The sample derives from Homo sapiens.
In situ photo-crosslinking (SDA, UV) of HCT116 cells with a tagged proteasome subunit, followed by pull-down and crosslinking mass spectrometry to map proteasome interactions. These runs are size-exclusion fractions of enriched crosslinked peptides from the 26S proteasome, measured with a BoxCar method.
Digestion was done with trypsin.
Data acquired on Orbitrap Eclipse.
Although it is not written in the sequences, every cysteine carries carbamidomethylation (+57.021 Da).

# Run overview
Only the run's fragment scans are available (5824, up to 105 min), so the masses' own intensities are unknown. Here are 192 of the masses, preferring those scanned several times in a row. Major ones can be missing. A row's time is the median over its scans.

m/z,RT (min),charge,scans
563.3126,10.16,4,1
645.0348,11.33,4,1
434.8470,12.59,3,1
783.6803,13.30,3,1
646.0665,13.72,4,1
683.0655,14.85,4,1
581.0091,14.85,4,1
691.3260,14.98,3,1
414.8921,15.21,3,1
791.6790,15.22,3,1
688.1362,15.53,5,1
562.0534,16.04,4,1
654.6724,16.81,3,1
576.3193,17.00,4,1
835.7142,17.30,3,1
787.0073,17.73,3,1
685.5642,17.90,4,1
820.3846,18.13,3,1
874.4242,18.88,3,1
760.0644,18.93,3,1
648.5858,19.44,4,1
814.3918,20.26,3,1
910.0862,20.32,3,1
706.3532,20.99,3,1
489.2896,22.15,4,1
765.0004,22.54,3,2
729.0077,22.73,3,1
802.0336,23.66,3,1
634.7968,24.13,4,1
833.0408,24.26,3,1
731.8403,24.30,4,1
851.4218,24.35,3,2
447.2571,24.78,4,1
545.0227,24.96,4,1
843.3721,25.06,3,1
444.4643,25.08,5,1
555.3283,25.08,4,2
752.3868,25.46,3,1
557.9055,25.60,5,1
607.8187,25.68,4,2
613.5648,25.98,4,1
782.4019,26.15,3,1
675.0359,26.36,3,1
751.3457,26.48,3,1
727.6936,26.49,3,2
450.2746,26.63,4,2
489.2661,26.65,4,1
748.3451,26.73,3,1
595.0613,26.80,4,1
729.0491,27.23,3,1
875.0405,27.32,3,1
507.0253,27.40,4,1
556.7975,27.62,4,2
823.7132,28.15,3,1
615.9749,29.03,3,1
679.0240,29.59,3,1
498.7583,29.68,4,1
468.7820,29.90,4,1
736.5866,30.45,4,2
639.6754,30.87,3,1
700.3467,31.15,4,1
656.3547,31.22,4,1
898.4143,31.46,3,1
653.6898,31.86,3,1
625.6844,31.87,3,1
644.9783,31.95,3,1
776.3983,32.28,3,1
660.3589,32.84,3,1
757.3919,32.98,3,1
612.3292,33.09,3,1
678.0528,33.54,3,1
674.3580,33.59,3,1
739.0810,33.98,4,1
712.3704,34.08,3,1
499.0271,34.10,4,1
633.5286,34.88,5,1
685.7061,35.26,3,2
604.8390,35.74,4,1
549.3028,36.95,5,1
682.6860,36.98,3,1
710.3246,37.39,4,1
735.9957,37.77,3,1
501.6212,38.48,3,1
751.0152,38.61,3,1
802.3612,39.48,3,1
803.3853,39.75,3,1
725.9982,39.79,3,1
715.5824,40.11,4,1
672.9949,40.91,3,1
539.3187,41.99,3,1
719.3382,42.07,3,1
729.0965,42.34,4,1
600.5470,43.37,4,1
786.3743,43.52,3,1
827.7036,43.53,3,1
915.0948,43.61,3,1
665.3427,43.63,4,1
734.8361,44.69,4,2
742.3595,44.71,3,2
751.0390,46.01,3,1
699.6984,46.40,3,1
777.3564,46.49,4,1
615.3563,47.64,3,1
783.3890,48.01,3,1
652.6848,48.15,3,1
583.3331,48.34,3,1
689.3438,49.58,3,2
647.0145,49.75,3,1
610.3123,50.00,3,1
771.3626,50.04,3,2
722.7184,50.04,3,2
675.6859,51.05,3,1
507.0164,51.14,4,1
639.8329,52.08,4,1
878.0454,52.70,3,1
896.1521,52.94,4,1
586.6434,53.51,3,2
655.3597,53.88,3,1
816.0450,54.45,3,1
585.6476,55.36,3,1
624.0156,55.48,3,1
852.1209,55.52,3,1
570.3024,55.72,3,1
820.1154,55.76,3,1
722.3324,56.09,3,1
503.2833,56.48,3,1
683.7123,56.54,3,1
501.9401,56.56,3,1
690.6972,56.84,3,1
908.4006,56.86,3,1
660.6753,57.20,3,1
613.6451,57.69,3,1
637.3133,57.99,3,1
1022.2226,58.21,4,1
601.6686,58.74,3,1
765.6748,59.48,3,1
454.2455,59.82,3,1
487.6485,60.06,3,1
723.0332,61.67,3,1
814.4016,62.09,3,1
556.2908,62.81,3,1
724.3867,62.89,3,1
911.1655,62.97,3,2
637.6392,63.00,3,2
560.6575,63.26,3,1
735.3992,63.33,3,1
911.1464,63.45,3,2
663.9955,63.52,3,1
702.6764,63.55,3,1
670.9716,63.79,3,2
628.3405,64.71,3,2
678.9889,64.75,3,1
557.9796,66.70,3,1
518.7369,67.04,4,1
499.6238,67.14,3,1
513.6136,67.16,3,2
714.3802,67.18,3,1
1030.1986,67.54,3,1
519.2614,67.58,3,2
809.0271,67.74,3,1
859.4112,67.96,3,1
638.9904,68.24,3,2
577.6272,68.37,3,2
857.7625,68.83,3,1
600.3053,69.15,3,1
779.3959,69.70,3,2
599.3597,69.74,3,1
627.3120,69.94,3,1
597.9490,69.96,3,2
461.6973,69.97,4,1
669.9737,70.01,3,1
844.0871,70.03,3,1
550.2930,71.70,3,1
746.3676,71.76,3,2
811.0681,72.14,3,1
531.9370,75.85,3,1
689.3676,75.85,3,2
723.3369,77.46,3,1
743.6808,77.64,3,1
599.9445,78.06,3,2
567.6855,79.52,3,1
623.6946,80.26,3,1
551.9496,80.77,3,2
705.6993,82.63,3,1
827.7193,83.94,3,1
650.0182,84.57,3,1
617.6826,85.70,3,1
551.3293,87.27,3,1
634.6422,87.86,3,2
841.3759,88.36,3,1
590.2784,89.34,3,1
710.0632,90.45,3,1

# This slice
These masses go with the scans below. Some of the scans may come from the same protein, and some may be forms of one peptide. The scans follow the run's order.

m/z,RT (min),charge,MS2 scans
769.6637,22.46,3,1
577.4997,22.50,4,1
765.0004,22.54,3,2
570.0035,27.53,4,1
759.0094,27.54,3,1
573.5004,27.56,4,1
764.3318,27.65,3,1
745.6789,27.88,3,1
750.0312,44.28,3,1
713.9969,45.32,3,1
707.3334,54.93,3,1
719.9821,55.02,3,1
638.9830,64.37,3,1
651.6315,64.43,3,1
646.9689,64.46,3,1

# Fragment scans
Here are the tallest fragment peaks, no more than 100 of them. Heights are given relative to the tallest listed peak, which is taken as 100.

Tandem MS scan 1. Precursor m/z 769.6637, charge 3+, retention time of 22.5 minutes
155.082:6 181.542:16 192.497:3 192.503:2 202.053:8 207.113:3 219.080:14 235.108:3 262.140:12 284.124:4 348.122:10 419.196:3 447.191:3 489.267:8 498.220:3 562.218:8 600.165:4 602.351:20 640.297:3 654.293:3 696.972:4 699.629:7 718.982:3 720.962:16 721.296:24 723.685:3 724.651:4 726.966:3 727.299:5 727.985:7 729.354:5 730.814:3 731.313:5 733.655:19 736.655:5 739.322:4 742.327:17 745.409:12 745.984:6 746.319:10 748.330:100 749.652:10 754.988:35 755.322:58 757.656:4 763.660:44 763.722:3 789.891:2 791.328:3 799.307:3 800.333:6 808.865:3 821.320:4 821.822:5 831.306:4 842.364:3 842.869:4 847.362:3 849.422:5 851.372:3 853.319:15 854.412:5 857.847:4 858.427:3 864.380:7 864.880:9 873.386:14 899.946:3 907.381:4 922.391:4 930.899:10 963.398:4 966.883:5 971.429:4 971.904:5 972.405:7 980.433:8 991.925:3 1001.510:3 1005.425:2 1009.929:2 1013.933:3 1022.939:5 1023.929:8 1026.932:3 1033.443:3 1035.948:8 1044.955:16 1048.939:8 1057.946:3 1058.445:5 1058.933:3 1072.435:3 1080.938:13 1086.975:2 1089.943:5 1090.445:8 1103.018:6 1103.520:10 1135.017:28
Best candidate: AM[Oxidation]EVDERPTEQYSDIGGLDK + a calcium ion in place of two protons (+37.947 Da) (site open)
Est. probability: 0.90
Next best: nothing close
Marked peaks: y2 262.140; y5 489.267; y6 602.351; y7 755.322; y8 842.364; y9 1005.425; y13 2+ 730.814; y14 2+ 808.865; y15 2+ 873.386; y16 2+ 930.899; y17 2+ 980.433; y18 2+ 1044.955; y18 3+ 696.972; y19 3+ 745.984; b2 219.080; b3 348.122; b4 447.191; b5 562.218; b7 847.362; b14 2+ 853.319; b17 2+ 966.883; b19 2+ 1080.938; y15-H2O 2+ 864.380; y15-NH3 2+ 864.880; y16-NH3 2+ 922.391; y17-H2O 2+ 971.429; y18-H2O 2+ 1035.948; b2-CH4SO 155.082; b3-CH4SO 284.124; b5-CH4SO 498.220; b19-NH3 2+ 1072.435; a4 419.196; precursor-CH4SO 3+ 748.330; precursor-H2O 3+ 763.660; y19 3+ iso1 746.319

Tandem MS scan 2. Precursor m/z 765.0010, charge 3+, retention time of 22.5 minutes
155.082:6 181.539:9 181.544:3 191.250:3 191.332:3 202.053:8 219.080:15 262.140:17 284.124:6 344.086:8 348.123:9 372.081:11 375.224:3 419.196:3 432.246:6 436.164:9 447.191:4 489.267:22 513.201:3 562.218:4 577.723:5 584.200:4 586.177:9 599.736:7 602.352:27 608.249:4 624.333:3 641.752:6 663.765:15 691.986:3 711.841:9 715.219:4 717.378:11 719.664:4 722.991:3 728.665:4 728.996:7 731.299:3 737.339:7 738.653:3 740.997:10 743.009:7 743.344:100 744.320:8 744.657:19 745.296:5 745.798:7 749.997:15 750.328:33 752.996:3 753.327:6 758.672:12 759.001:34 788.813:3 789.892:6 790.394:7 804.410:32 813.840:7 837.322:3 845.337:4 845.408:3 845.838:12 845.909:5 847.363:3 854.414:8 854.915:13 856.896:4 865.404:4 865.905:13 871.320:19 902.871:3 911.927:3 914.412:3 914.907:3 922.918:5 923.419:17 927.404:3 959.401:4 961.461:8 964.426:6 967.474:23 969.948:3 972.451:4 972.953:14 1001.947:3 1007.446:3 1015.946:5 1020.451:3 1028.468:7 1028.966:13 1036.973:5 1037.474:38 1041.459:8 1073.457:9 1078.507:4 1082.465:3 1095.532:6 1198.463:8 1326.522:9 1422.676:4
Against scan 1, this peptide measures about 13.99 Da lighter. The peaks in common include that scan's b2, y2, y5 and y6.
Best candidate: AM[Oxidation]EVDERPTEQYSDIGGLDK with an aluminium ion in place of three protons (+23.958 Da); the site is not settled
Est. probability: 0.90
Next best: nothing close
Marked peaks: y2 262.140; y3 375.224; y4 432.246; y5 489.267; y6 602.352; y7 717.378; y8 804.410; y9 967.474; y10 1095.532; y13 1422.676; y13 2+ 711.841; y14 2+ 789.892; y15 2+ 854.414; y16 2+ 911.927; y17 2+ 961.461; b2 219.080; b3 372.081; b5 586.177; b6 715.219; b7 871.320; b7 2+ 436.164; b10 1198.463; b10 2+ 599.736; b11 1326.522; b11 2+ 663.765; b12 2+ 745.296; b13 2+ 788.813; b15 2+ 902.871; y10-NH3 1078.507; y15-H2O 2+ 845.408; y18-H2O 2+ 1028.966; b2-CH4SO 155.082; b14-H2O 2+ 837.322; a3 344.086; precursor-H2O 3+ 759.001; b12 2+ iso1 745.798; y14 2+ iso1 790.394; y15-H2O 2+ iso1 845.909; y15 2+ iso1 854.915

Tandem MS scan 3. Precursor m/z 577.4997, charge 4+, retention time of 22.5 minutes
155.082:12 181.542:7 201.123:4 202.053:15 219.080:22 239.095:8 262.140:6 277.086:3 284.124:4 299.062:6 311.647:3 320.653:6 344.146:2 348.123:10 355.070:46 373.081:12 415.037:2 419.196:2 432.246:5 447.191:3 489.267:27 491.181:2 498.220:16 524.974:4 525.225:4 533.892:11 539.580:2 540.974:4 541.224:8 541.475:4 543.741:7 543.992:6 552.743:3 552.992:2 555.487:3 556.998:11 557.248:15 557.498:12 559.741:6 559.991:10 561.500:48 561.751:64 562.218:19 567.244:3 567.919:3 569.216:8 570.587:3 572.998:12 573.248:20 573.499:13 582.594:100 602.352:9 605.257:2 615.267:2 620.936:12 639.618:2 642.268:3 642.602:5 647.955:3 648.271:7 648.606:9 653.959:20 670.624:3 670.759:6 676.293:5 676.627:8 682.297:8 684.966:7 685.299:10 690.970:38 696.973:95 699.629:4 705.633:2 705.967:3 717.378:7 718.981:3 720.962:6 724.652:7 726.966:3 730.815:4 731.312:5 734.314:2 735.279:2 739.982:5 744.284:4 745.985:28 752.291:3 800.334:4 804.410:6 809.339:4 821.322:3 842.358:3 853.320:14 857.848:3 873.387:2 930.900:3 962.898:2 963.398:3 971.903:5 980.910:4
Same neutral mass as scan 1, at another charge and at about the same time. A modification may sit on another residue here, which would move the fragments between the two sites. Recurring here: that scan's y2, y5, y6, y13 2+, y15 2+, y16 2+, y18 3+ and y19 3+.
Best candidate: AM[Oxidation]EVDERPTEQYSDIGGLDK + a calcium ion in place of two protons (+37.947 Da) (site open)
Est. probability: 0.90
Next best: nothing close
Marked peaks: y2 262.140; y4 432.246; y5 489.267; y6 602.352; y7 717.378; y8 804.410; y13 2+ 730.815; y14 3+ 539.580; y15 2+ 873.387; y15 3+ 582.594; y16 2+ 930.900; y16 3+ 620.936; y17 3+ 653.959; y18 3+ 696.973; y19 3+ 745.985; y19 4+ 559.741; b2 219.080; b3 348.123; b4 447.191; b5 562.218; b11 2+ 670.759; b12 2+ 752.291; b14 2+ 853.320; b2-CH4SO 155.082; b3-CH4SO 284.124; b5-CH4SO 498.220; a4 419.196; precursor-CH4SO 4+ 561.500; precursor-H2O 4+ 572.998; precursor-NH3 4+ 573.248; internal-M[Oxidation]E 277.086; internal-EVD 344.146; internal-M[Oxidation]EVD 491.181; y19 4+ iso1 559.991; precursor-CH4SO 4+ iso1 561.751; precursor-NH3 4+ iso1 573.499; y13 2+ iso1 731.312

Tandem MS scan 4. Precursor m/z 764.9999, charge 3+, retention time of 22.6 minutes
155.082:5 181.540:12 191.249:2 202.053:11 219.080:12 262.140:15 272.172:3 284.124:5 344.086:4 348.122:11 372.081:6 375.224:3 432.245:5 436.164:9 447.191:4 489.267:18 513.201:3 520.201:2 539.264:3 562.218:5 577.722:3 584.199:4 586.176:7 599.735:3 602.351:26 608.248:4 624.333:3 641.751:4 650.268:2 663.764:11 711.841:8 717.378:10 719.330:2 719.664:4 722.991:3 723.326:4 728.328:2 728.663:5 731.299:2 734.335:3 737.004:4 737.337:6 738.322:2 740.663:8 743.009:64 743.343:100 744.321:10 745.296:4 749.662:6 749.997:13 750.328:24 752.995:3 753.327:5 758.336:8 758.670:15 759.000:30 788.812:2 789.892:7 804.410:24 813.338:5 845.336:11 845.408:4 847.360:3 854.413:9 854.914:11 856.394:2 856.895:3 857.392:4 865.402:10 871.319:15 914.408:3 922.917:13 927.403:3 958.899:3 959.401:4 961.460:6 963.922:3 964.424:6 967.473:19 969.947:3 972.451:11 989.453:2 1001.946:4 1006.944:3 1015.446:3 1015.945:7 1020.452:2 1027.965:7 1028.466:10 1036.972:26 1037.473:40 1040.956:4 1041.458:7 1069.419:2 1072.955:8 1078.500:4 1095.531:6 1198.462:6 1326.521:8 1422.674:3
Same precursor as scan 2 and at about the same time. Shared peaks include scan 2's y8, y9, y10, y13, y13 2+, y14 2+, y15 2+ and y17 2+.
Best candidate: AM[Oxidation]EVDERPTEQYSDIGGLDK and an aluminium ion in place of three protons (+23.958 Da), position not fixed by the fragments
Est. probability: 0.90
Next best: nothing close
Marked peaks: y2 262.140; y3 375.224; y4 432.245; y5 489.267; y6 602.351; y7 717.378; y8 804.410; y9 967.473; y10 1095.531; y13 1422.674; y13 2+ 711.841; y14 2+ 789.892; y15 2+ 854.413; y17 2+ 961.460; b2 219.080; b3 372.081; b5 586.176; b7 871.319; b7 2+ 436.164; b9 1069.419; b10 1198.462; b10 2+ 599.735; b11 1326.521; b11 2+ 663.764; b12 2+ 745.296; b13 2+ 788.812; y10-NH3 1078.500; y10-H2O 2+ 539.264; y15-H2O 2+ 845.408; b2-CH4SO 155.082; a3 344.086; precursor-H2O 3+ 759.000; y15 2+ iso1 854.914

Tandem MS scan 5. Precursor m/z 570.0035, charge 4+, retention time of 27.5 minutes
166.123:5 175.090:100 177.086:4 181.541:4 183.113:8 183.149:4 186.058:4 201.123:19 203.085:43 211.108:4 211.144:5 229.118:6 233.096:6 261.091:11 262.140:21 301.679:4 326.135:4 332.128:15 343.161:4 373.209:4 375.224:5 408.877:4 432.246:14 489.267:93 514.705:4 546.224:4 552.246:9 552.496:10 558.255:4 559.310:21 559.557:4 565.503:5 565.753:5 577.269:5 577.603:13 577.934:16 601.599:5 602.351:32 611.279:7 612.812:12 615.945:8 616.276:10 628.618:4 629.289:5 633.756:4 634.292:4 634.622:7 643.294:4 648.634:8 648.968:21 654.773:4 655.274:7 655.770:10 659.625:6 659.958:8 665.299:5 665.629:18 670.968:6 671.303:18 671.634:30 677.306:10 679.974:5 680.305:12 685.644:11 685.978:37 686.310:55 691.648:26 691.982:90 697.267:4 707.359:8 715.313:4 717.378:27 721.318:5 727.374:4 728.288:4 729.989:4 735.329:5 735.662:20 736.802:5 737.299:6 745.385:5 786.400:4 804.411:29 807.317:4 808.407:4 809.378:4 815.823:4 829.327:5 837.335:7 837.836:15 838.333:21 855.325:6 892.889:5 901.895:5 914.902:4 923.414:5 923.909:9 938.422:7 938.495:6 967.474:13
Relative to scan 4, the neutral mass is about 15.99 Da lighter. Recurring here: scan 4's y2, y3, y4, y5, y6, y7, y8 and y9. Shifted by that mass, divided by the ion's charge: scan 4's b2 to 203.085, b7 to 855.325, b11 2+ to 655.770, b12 2+ to 737.299.
Best candidate: AMEVDERPTEQYSDIGGLDK with an aluminium ion in place of three protons (+23.958 Da) (unlocalised)
Est. probability: 0.90
Next best: nothing close
Marked peaks: y2 262.140; y3 375.224; y4 432.246; y5 489.267; y6 602.351; y6 2+ 301.679; y7 717.378; y8 804.411; y9 967.474; y15 3+ 577.934; y16 2+ 923.909; y16 3+ 616.276; y19 4+ 552.246; b2 203.085; b3 332.128; b5 546.224; b7 855.325; b11 2+ 655.770; b12 2+ 737.299; b14 2+ 838.333; y8-H2O 786.400; y16-H2O 2+ 914.902; b12-H2O 2+ 728.288; b14-H2O 2+ 829.327; a2 175.090; precursor-H2O 4+ 565.503; precursor-NH3 4+ 565.753; internal-EV-CO 201.123; internal-EV-H2O 211.108; internal-EV 229.118; internal-ME-CO 233.096; internal-ME 261.091; internal-DIGG 343.161; y19 4+ iso1 552.496

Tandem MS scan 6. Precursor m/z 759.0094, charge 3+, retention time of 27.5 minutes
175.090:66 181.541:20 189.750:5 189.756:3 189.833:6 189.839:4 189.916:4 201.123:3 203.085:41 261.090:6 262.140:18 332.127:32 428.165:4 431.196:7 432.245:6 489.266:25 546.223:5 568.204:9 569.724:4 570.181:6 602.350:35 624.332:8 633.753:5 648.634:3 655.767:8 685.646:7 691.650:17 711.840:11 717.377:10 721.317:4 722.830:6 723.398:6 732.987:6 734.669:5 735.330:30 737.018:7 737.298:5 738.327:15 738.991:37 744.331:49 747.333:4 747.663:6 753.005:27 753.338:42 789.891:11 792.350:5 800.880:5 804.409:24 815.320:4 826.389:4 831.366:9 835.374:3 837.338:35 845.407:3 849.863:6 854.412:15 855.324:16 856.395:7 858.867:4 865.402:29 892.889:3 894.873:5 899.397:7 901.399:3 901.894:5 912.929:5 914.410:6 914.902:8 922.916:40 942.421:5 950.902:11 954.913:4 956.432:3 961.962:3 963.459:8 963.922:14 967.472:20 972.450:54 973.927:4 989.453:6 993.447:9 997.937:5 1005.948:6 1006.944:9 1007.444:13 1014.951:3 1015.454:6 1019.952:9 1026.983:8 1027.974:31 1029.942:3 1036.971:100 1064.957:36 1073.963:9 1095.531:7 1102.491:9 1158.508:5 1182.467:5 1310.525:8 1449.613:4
Compared with scan 5, the neutral mass is about 1.98 Da lighter. Recurring here: scan 5's b2, b3, b5, y2, y4, y5 and y6. Shifted by that mass, divided by the ion's charge: that scan's b14 2+ to 837.338, y16 2+ to 922.916.
Best candidate: AMEVDERPTEQYSDIGGLDK and a sodium ion in place of a proton (+21.982 Da), position not fixed by the fragments
Est. probability: 0.90
Next best: nothing close
Marked peaks: y2 262.140; y4 432.245; y5 489.266; y6 602.350; y8 826.389; y9 989.453; y13 2+ 722.830; y14 2+ 800.880; y15 2+ 865.402; y16 2+ 922.916; y17 2+ 972.450; y17 3+ 648.634; y18 2+ 1036.971; y18 3+ 691.650; y19 2+ 1102.491; y19 3+ 735.330; b2 203.085; b3 332.127; b4 431.196; b5 546.223; b7 831.366; b10 1158.508; b14 2+ 837.338; b17 2+ 950.902; b18 2+ 1007.444; b19 2+ 1064.957; y15-H2O 2+ 856.395; y16-NH3 2+ 914.410; y18-H2O 2+ 1027.974; a2 175.090; precursor-H2O 3+ 753.005; precursor-NH3 3+ 753.338; internal-ME 261.090

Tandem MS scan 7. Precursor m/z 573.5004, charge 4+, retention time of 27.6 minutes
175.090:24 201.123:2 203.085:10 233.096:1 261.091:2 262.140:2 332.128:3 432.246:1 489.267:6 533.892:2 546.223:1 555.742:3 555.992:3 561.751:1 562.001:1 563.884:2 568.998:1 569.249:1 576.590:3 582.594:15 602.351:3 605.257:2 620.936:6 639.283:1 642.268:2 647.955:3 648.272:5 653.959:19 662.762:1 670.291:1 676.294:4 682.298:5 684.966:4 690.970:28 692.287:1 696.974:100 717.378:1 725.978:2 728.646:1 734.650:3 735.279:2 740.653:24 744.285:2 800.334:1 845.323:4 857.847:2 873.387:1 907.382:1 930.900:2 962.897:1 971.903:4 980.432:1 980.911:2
Against scan 1, the neutral mass is about 16.00 Da lighter. Recurring here: scan 1's y2, y5, y6, y15 2+, y16 2+, y17 2+ and y18 3+. Moved by the same mass, divided by the ion's charge: that scan's b2 to 203.085, b3 to 332.128, b5 to 546.223, b14 2+ to 845.323, y19 3+ to 740.653.
Best candidate: AMEVDERPTEQYSDIGGLDK with a calcium ion in place of two protons (+37.947 Da) (unlocalised)
Est. probability: 0.90
Next best: nothing close
Marked peaks: y2 262.140; y4 432.246; y5 489.267; y6 602.351; y7 717.378; y15 2+ 873.387; y15 3+ 582.594; y16 2+ 930.900; y16 3+ 620.936; y17 2+ 980.432; y17 3+ 653.959; y18 3+ 696.974; y19 3+ 740.653; y19 4+ 555.742; b2 203.085; b3 332.128; b5 546.223; b11 2+ 662.762; b14 2+ 845.323; a2 175.090; precursor-H2O 4+ 568.998; precursor-NH3 4+ 569.249; internal-ME-CO 233.096; internal-ME 261.091; y19 4+ iso1 555.992

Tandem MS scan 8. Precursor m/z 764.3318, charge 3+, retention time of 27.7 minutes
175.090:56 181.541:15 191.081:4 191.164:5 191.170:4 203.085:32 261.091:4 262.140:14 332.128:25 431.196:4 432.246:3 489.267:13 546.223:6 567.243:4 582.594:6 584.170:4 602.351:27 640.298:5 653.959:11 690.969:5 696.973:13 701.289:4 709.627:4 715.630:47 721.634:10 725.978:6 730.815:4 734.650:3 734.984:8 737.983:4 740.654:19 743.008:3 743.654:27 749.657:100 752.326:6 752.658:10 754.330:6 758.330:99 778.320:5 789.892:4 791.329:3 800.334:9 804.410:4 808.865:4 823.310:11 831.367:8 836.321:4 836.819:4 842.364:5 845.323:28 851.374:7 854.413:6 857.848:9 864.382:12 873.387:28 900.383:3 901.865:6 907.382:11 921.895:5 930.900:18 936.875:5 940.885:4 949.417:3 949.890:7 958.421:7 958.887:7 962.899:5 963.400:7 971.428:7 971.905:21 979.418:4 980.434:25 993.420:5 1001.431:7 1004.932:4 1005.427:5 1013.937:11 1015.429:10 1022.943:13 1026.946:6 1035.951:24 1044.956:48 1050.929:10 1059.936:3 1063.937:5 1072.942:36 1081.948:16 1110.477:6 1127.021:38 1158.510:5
Same neutral mass as scan 7, at another charge and at about the same time. A modification may sit on another residue here, which would move the fragments between the two sites. The peaks in common include scan 7's y5, y6, y15 2+, y16 2+, y17 2+, y17 3+, y18 3+ and y19 3+.
Best candidate: AMEVDERPTEQYSDIGGLDK plus a calcium ion in place of two protons (+37.947 Da), site not determined
Est. probability: 0.90
Next best: nothing close
Marked peaks: y2 262.140; y4 432.246; y5 489.267; y6 602.351; y8 842.364; y9 1005.427; y10 2+ 567.243; y13 2+ 730.815; y14 2+ 808.865; y15 2+ 873.387; y16 2+ 930.900; y17 2+ 980.434; y17 3+ 653.959; y18 2+ 1044.956; y18 3+ 696.973; y19 2+ 1110.477; y19 3+ 740.654; b2 203.085; b3 332.128; b4 431.196; b5 546.223; b7 831.367; b10 1158.510; b14 2+ 845.323; b15 2+ 901.865; b17 2+ 958.887; b18 2+ 1015.429; b19 2+ 1072.942; y15-H2O 2+ 864.382; y16-H2O 2+ 921.895; y17-H2O 2+ 971.428; y18-H2O 2+ 1035.951; b14-H2O 2+ 836.321; b17-H2O 2+ 949.890; b19-H2O 2+ 1063.937; a2 175.090; precursor-H2O 3+ 758.330; internal-ME 261.091; b14-H2O 2+ iso1 836.819

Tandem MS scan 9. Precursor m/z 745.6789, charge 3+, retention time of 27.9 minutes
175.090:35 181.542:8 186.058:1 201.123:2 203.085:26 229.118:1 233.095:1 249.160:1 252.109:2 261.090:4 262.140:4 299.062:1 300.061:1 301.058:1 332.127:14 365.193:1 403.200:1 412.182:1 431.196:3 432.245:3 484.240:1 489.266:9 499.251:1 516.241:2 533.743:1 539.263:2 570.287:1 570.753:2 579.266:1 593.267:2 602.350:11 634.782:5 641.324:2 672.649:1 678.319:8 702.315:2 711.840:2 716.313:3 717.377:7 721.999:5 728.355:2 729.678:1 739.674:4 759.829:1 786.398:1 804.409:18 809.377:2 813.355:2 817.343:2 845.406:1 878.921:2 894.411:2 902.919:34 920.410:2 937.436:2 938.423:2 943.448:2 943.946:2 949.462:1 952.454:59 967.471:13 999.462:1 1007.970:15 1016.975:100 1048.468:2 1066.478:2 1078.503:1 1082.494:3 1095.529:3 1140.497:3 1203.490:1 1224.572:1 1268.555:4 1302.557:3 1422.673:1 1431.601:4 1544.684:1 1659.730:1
Relative to scan 6, the neutral mass is about 39.99 Da lighter. The peaks in common include scan 6's b2, b3, b4, y2, y4, y5 and y6. Moved by the same mass, divided by the ion's charge: that scan's b14 2+ to 817.343, y15 2+ to 845.406, y16 2+ to 902.919, y17 2+ to 952.454, y18 2+ to 1016.975.
Best candidate: AMEVDE[Dehydrated]RPTEQYSDIGGLDK
Est. probability: 0.70
Next best: AMEVD[Dehydrated]ERPTEQYSDIGGLDK (prob. 0.15)
The doubt is over which residue is modified.
Marked peaks under the best match: y2 262.140; y4 432.245; y5 489.266; y6 602.350; y7 717.377; y8 804.409; y9 967.471; y9 2+ 484.240; y10 1095.529; y11 1224.572; y13 1422.673; y13 2+ 711.840; y15 2+ 845.406; y16 2+ 902.919; y17 2+ 952.454; y18 2+ 1016.975; y18 3+ 678.319; y19 2+ 1082.494; y19 3+ 721.999; b2 203.085; b3 332.127; b4 431.196; b7 813.355; b10 1140.497; b10 2+ 570.753; b11 1268.555; b11 2+ 634.782; b12 2+ 716.313; b13 2+ 759.829; b14 2+ 817.343; y8-H2O 786.398; y9-H2O 949.462; y10-NH3 1078.503; y10-H2O 2+ 539.263; y16-NH3 2+ 894.411; y17-H2O 2+ 943.448; y17-NH3 2+ 943.946; y18-H2O 2+ 1007.970; a2 175.090; a4 403.200; precursor-H2O 3+ 739.674; internal-EV-CO 201.123; internal-EV 229.118; internal-ME-CO 233.095; internal-ME 261.090; internal-E[Dehydrated]RP 365.193

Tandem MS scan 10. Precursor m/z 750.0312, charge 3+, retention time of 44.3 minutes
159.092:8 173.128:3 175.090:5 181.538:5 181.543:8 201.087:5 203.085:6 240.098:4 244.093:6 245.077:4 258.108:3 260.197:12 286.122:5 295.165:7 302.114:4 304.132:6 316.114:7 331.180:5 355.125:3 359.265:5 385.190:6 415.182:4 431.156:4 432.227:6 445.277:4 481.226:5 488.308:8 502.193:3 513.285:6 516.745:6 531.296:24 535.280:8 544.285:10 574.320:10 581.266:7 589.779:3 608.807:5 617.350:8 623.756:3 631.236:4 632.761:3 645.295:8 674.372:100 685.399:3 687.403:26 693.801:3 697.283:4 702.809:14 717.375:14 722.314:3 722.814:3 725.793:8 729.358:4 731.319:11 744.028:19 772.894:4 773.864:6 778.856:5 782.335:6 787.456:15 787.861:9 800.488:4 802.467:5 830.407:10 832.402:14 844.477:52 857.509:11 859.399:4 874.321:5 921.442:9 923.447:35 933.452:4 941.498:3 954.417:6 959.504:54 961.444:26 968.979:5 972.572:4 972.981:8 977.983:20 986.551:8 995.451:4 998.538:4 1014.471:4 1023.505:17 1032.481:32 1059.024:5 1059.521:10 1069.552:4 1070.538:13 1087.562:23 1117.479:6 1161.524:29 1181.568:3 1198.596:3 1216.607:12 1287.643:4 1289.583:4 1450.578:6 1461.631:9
Best candidate: KMATVWDEAEQDGIGEEVLK
Est. probability: 0.99
Next best: nothing close
Marked peaks: y2 260.197; y3 359.265; y4 488.308; y5 617.350; y6 674.372; y7 787.456; y8 844.477; y9 959.504; y10 1087.562; y10 2+ 544.285; y11 1216.607; y11 2+ 608.807; y12 1287.643; y15 2+ 859.399; b3 331.180; b4 432.227; b5 531.296; b6 717.375; b7 832.402; b8 961.444; b8 2+ 481.226; b9 1032.481; b9 2+ 516.745; b10 1161.524; b10 2+ 581.266; b11 1289.583; b11 2+ 645.295; b12 2+ 702.809; b13 1461.631; b13 2+ 731.319; b14 2+ 787.861; y9-H2O 941.498; y10-H2O 1069.552; y10-NH3 1070.538; y10-H2O 2+ 535.280; y11-H2O 1198.596; b5-H2O 513.285; b9-H2O 1014.471; b12-H2O 2+ 693.801; b13-H2O 2+ 722.314; b14-H2O 2+ 778.856; a8 933.452; precursor-H2O 3+ 744.028; internal-MA-CO 175.090; internal-EA 201.087; internal-MA 203.085; internal-EQ-H2O 240.098; internal-QD 244.093; internal-DE 245.077; internal-EQ 258.108; internal-MAT-H2O 286.122; internal-WD 302.114; internal-MAT 304.132; internal-DEA 316.114; internal-GEEV 415.182; internal-WDE 431.156; internal-WDEA 502.193; Imm-W 159.092; b13-H2O 2+ iso1 722.814

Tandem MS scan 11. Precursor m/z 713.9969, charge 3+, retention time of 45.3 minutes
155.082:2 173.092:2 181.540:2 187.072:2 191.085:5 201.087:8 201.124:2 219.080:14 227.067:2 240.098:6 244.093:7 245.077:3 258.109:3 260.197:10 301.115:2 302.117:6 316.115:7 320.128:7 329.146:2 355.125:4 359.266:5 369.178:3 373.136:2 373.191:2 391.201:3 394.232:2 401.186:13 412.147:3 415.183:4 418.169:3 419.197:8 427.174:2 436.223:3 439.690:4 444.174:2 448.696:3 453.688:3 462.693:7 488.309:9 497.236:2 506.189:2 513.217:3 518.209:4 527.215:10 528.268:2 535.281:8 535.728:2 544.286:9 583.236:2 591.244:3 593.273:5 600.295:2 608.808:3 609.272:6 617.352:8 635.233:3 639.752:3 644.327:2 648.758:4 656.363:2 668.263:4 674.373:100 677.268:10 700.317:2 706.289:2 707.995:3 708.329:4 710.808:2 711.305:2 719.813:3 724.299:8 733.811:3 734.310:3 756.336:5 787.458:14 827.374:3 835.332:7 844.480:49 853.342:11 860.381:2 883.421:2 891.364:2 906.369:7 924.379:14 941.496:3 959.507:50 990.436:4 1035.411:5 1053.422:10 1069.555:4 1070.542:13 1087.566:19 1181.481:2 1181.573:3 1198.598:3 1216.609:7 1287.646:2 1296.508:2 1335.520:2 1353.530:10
Compared with scan 10, the neutral mass is about 108.10 Da lighter. The peaks in common include scan 10's y7, y8, y9, y10, y10 2+, y11, y11 2+ and y12. Moved by the same mass: scan 10's b6 to 609.272 (b5 here), b7 to 724.299 (b6 here), b8 to 853.342 (b7 here), b9 to 924.379 (b8 here), b10 to 1053.422 (b9 here).
Best candidate: M[Oxidation]ATVW[Trp->Kynurenin]DEAEQDGIGEEVLK
Est. probability: 0.90
Next best: nothing close
Marked peaks: y2 260.197; y3 359.266; y4 488.309; y5 617.352; y6 674.373; y7 787.458; y7 2+ 394.232; y8 844.480; y9 959.507; y10 1087.566; y10 2+ 544.286; y11 1216.609; y11 2+ 608.808; y12 1287.646; y12 2+ 644.327; b2 219.080; b3 320.128; b4 419.197; b5 609.272; b6 724.299; b7 853.342; b8 924.379; b9 1053.422; b10 1181.481; b11 1296.508; b12 1353.530; y6-H2O 656.363; y9-H2O 941.496; y10-H2O 1069.555; y10-NH3 1070.542; y10-H2O 2+ 535.281; y11-H2O 1198.598; y11-NH3 2+ 600.295; b2-CH4SO 155.082; b3-H2O 302.117; b4-H2O 401.186; b6-H2O 706.289; b7-H2O 835.332; b8-CH4SO 860.381; b8-H2O 906.369; b9-H2O 1035.411; b12-H2O 1335.520; a2 191.085; a4 391.201; precursor-H2O 3+ 707.995; precursor-NH3 3+ 708.329; internal-AT 173.092; internal-GE 187.072; internal-EA 201.087; internal-TV 201.124; internal-DE-H2O 227.067; internal-EQ-H2O 240.098; internal-QD 244.093; internal-DE 245.077; internal-EQ 258.109; internal-QDG 301.115; internal-DEA 316.115; internal-AEQ 329.146; internal-EQD-H2O 355.125; internal-EQD 373.136; internal-GEEV 415.183; internal-AEQD 444.174; internal-W[Trp->Kynurenin]DEA 506.189

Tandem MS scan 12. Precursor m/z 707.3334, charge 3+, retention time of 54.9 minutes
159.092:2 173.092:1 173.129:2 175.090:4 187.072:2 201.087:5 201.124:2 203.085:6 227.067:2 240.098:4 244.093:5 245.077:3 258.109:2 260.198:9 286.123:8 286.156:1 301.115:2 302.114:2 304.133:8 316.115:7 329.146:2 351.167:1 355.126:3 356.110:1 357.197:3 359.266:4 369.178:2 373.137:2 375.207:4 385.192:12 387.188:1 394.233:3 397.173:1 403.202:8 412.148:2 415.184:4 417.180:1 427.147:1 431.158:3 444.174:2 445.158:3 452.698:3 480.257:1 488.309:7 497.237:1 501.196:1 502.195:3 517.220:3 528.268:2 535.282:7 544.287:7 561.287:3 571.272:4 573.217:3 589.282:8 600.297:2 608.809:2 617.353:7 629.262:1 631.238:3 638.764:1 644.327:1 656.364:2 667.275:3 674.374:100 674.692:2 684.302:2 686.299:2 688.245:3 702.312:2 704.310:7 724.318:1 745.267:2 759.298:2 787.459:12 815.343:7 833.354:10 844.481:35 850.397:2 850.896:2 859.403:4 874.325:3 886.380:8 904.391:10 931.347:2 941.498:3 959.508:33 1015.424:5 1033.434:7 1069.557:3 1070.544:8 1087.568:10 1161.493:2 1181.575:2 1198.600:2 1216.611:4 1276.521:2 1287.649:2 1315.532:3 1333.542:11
Compared with scan 10, this peptide measures about 128.09 Da lighter. Shared peaks include scan 10's y8, y9, y10, y10 2+, y11, y11 2+, y12 and y15 2+. Shifted by that mass: that scan's b3 to 203.085 (b2 here), b4 to 304.133 (b3 here), b5 to 403.202 (b4 here), b6 to 589.282 (b5 here), b7 to 704.310 (b6 here).
Best candidate: MATVWDEAEQDGIGEEVLK
Est. probability: 0.99
Next best: nothing close
Marked peaks: y2 260.198; y3 359.266; y4 488.309; y5 617.353; y6 674.374; y7 787.459; y7 2+ 394.233; y8 844.481; y9 959.508; y9 2+ 480.257; y10 1087.568; y10 2+ 544.287; y11 1216.611; y11 2+ 608.809; y12 1287.649; y12 2+ 644.327; y15 2+ 859.403; b2 203.085; b3 304.133; b4 403.202; b5 589.282; b6 704.310; b7 833.354; b8 904.391; b9 1033.434; b10 1161.493; b11 1276.521; b12 1333.542; y6-H2O 656.364; y9-H2O 941.498; y10-H2O 1069.557; y10-NH3 1070.544; y10-H2O 2+ 535.282; y11-H2O 1198.600; y11-NH3 2+ 600.297; y15-H2O 2+ 850.397; y15-NH3 2+ 850.896; b3-H2O 286.123; b4-H2O 385.192; b5-H2O 571.272; b6-H2O 686.299; b7-H2O 815.343; b8-H2O 886.380; b9-H2O 1015.424; b12-H2O 1315.532; a2 175.090; a4 375.207; a5 561.287; internal-AT 173.092; internal-TV-CO 173.129; internal-GE 187.072; internal-EA 201.087; internal-TV 201.124; internal-DE-H2O 227.067; internal-EQ-H2O 240.098; internal-QD 244.093; internal-DE 245.077; internal-EQ 258.109; internal-VW 286.156; internal-QDG 301.115; internal-WD 302.114; internal-DEA 316.115; internal-AEQ 329.146; internal-EQD-H2O 355.126; internal-EQD 373.137; internal-GEEV 415.184; internal-WDE 431.158; internal-AEQD 444.174; internal-DEAE 445.158; internal-WDEA 502.195; Imm-W 159.092

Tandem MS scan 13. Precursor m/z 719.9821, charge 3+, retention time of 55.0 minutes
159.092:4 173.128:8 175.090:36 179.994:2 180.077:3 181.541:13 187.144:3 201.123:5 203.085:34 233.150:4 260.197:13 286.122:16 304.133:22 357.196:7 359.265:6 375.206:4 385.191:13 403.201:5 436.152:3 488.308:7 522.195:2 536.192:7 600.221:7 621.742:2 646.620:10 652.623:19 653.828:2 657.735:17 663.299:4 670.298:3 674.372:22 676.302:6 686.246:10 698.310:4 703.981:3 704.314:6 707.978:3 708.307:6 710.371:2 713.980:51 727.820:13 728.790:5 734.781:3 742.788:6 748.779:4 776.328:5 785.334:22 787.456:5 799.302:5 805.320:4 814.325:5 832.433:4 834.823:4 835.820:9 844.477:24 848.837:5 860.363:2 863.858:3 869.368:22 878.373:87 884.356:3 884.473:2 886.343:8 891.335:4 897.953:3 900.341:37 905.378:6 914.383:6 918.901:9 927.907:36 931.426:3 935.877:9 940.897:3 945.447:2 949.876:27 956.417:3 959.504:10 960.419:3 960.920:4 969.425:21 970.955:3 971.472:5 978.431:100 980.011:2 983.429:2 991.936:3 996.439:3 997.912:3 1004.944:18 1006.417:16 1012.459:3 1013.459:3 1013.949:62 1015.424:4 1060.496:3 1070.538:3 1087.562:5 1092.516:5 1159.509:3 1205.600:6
Compared with scan 12, the neutral mass is about 37.95 Da heavier. Recurring here: that scan's y2, y3, y4, y6, y7, y8, y9 and y10. Moved by the same mass, divided by the ion's charge: scan 12's y15 2+ to 878.373.
Best candidate: MATVWDEAEQDGIGEEVLK, carrying a calcium ion in place of two protons (+37.947 Da) at an undetermined site
Est. probability: 0.90
Next best: nothing close
Marked peaks: y2 260.197; y3 359.265; y4 488.308; y6 674.372; y7 787.456; y8 844.477; y9 959.504; y10 1087.562; y13 2+ 727.820; y14 2+ 785.334; y15 2+ 878.373; y16 2+ 927.907; y17 2+ 978.431; y17 3+ 652.623; y18 2+ 1013.949; y18 3+ 676.302; b2 203.085; b3 304.133; b4 403.201; b6 704.314; y10-NH3 1070.538; y14-H2O 2+ 776.328; y15-H2O 2+ 869.368; y16-H2O 2+ 918.901; y17-H2O 2+ 969.425; y18-H2O 2+ 1004.944; b3-H2O 286.122; b4-H2O 385.191; a2 175.090; a4 375.206; precursor-H2O 3+ 713.980; internal-TV-CO 173.128; internal-TV 201.123; Imm-W 159.092

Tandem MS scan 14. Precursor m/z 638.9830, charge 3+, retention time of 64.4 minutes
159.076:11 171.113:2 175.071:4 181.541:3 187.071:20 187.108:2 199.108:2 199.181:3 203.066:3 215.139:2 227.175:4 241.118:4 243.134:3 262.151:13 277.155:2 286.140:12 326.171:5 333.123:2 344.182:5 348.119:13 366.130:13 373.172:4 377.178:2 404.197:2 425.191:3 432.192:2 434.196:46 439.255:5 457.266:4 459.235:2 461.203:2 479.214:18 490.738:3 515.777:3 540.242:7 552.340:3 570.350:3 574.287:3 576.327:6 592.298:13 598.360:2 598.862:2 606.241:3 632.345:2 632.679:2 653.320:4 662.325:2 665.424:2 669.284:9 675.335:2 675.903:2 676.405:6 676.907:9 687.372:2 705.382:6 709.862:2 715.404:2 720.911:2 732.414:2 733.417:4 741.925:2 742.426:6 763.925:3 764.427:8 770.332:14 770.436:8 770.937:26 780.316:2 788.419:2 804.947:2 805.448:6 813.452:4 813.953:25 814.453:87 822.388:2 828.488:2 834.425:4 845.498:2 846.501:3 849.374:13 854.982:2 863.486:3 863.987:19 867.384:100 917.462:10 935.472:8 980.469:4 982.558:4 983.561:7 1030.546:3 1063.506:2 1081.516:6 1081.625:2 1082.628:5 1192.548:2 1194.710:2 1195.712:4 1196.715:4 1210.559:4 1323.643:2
Best candidate: DSYLILETLPTEYDSR
Est. probability: 0.99
Next best: nothing close
Marked peaks: y2 262.151; y3 377.178; y4 540.242; y5 669.284; y6 770.332; y7 867.384; y7 2+ 434.196; y8 980.469; y8 2+ 490.738; y9 1081.516; y10 1210.559; y11 1323.643; y11 2+ 662.325; b2 203.066; b3 366.130; b4 479.214; b5 592.298; b6 705.382; b7 834.425; b8 935.472; y7-H2O 849.374; y7-H2O 2+ 425.191; y9-H2O 1063.506; y10-H2O 1192.548; y11-H2O 2+ 653.320; y12-H2O 2+ 709.862; b3-H2O 348.119; b4-H2O 461.203; b5-H2O 574.287; b6-H2O 687.372; b8-H2O 917.462; b9-H2O 1030.546; a2 175.071; internal-PT-CO 171.113; internal-PT 199.108; internal-LI-CO 199.181; internal-TL 215.139; internal-LI 227.175; internal-LE 243.134; internal-YL 277.155; internal-LET-H2O 326.171; internal-LET 344.182; internal-ILET 457.266; internal-PTEYD 606.241

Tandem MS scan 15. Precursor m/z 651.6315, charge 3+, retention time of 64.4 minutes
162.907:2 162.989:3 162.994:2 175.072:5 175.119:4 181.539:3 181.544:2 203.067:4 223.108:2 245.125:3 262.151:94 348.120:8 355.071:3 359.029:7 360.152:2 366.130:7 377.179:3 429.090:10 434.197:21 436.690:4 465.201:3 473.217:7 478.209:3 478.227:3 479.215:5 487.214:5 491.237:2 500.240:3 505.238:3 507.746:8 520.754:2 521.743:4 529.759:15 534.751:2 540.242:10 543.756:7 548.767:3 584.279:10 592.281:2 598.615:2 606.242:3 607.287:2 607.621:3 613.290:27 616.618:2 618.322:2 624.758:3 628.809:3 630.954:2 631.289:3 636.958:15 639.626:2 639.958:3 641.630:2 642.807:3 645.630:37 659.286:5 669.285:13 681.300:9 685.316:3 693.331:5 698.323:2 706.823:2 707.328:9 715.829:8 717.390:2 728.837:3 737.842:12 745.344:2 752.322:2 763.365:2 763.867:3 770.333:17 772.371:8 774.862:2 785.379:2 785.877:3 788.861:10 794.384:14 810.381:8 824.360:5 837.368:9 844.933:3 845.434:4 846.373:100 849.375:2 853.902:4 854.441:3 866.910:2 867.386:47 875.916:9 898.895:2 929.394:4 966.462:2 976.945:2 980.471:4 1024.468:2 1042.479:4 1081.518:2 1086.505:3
Compared with scan 14, this peptide measures about 37.95 Da heavier. The peaks in common include scan 14's y3, y4, y5, y6, y7, y7 2+, y8 and y9. Shifted by that mass, divided by the ion's charge: that scan's y11 2+ to 681.300.
Best candidate: DSYLILETLPTEYDSR with a calcium ion in place of two protons (+37.947 Da); the site is not settled
Est. probability: 0.90
Next best: nothing close
Marked peaks: y1 175.119; y2 262.151; y3 377.179; y4 540.242; y5 669.285; y6 770.333; y7 867.386; y7 2+ 434.197; y8 980.471; y9 1081.518; y10 2+ 624.758; y11 2+ 681.300; y12 2+ 737.842; y13 2+ 794.384; y14 2+ 875.916; y14 3+ 584.279; y15 3+ 613.290; b2 203.067; b3 366.130; b4 479.215; b9 1086.505; y2-NH3 245.125; y3-NH3 360.152; y6-H2O 752.322; y7-H2O 849.375; y12-H2O 2+ 728.837; y13-H2O 2+ 785.379; y13-NH3 2+ 785.877; y14-H2O 2+ 866.910; b3-H2O 348.120; a2 175.072; precursor-H2O 3+ 645.630; precursor 2+ 976.945; internal-PTEYD 606.242

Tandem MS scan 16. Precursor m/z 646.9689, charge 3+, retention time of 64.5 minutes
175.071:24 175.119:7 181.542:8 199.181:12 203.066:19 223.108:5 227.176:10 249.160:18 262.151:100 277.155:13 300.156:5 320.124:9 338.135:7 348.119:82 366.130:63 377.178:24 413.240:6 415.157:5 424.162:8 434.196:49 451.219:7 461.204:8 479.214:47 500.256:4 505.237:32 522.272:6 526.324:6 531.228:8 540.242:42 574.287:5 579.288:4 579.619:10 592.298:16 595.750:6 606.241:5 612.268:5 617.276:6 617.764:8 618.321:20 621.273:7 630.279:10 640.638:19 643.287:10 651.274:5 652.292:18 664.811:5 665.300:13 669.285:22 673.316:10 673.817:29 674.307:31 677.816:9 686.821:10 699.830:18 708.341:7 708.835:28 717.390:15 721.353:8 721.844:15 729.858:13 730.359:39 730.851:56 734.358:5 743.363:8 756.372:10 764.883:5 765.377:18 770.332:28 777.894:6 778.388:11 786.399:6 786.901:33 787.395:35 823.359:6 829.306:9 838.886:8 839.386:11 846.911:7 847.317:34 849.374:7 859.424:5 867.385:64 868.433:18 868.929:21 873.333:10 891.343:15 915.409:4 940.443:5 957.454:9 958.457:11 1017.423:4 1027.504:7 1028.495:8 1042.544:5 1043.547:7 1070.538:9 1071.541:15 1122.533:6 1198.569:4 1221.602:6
Relative to scan 14, the neutral mass is about 23.96 Da heavier. Recurring here: scan 14's b5, y2, y3, y4, y5, y6, y7 and y7 2+. Moved by the same mass, divided by the ion's charge: scan 14's y11 2+ to 674.307.
Best candidate: DSYLILETLPTEYDSR plus an aluminium ion in place of three protons (+23.958 Da), site not determined
Est. probability: 0.90
Next best: nothing close
Marked peaks: y1 175.119; y2 262.151; y3 377.178; y4 540.242; y5 669.285; y6 770.332; y7 867.385; y7 2+ 434.196; y10 2+ 617.764; y11 2+ 674.307; y12 2+ 730.851; y13 2+ 787.395; y14 3+ 579.619; b2 203.066; b3 366.130; b4 479.214; b5 592.298; y5-H2O 651.274; y7-H2O 849.374; y11-H2O 2+ 665.300; y12-H2O 2+ 721.844; y13-H2O 2+ 778.388; b3-H2O 348.119; b4-H2O 461.204; b5-H2O 574.287; a2 175.071; a3 338.135; a4 451.219; internal-LI-CO 199.181; internal-LI 227.176; internal-YL-CO 249.160; internal-YL 277.155; internal-TLPT 413.240; internal-PTEYD 606.241

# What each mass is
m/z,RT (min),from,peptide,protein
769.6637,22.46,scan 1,"AM[Oxidation]EVDERPTEQYSDIGGLDK plus a calcium ion in place of two protons (+37.947 Da), site not determined",PSMC3
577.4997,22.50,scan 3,"AM[Oxidation]EVDERPTEQYSDIGGLDK, carrying a calcium ion in place of two protons (+37.947 Da) at an undetermined site",PSMC3
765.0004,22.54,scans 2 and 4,AM[Oxidation]EVDERPTEQYSDIGGLDK with an aluminium ion in place of three protons (+23.958 Da); the site is not settled,PSMC3
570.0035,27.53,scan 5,"AMEVDERPTEQYSDIGGLDK plus an aluminium ion in place of three protons (+23.958 Da), site not determined",PSMC3
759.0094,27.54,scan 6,"AMEVDERPTEQYSDIGGLDK and a sodium ion in place of a proton (+21.982 Da), position not fixed by the fragments",PSMC3
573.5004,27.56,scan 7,"AMEVDERPTEQYSDIGGLDK and a calcium ion in place of two protons (+37.947 Da), position not fixed by the fragments",PSMC3
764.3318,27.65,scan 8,"AMEVDERPTEQYSDIGGLDK, carrying a calcium ion in place of two protons (+37.947 Da) at an undetermined site",PSMC3
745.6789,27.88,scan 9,AMEVDE[Dehydrated]RPTEQYSDIGGLDK (site uncertain),PSMC3
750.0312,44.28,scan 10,KMATVWDEAEQDGIGEEVLK,PSMC3
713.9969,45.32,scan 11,M[Oxidation]ATVW[Trp->Kynurenin]DEAEQDGIGEEVLK,PSMC3
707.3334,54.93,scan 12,MATVWDEAEQDGIGEEVLK,PSMC3
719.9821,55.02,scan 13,MATVWDEAEQDGIGEEVLK with a calcium ion in place of two protons (+37.947 Da) (unlocalised),PSMC3
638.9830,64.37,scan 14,DSYLILETLPTEYDSR,PSMC3
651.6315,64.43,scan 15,DSYLILETLPTEYDSR with a calcium ion in place of two protons (+37.947 Da) (unlocalised),PSMC3
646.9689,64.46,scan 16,"DSYLILETLPTEYDSR, carrying an aluminium ion in place of three protons (+23.958 Da) at an undetermined site",PSMC3

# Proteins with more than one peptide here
- Scans 1, 2, 3, 4, 5, 6, 7, 8, 9, 10, 11, 12, 13, 14, 15 and 16: 4 peptides of 26S proteasome regulatory subunit 6A (PSMC3, P17980). These scans cover residues 16-35, 156-171 and 174-193 of its 439 residues.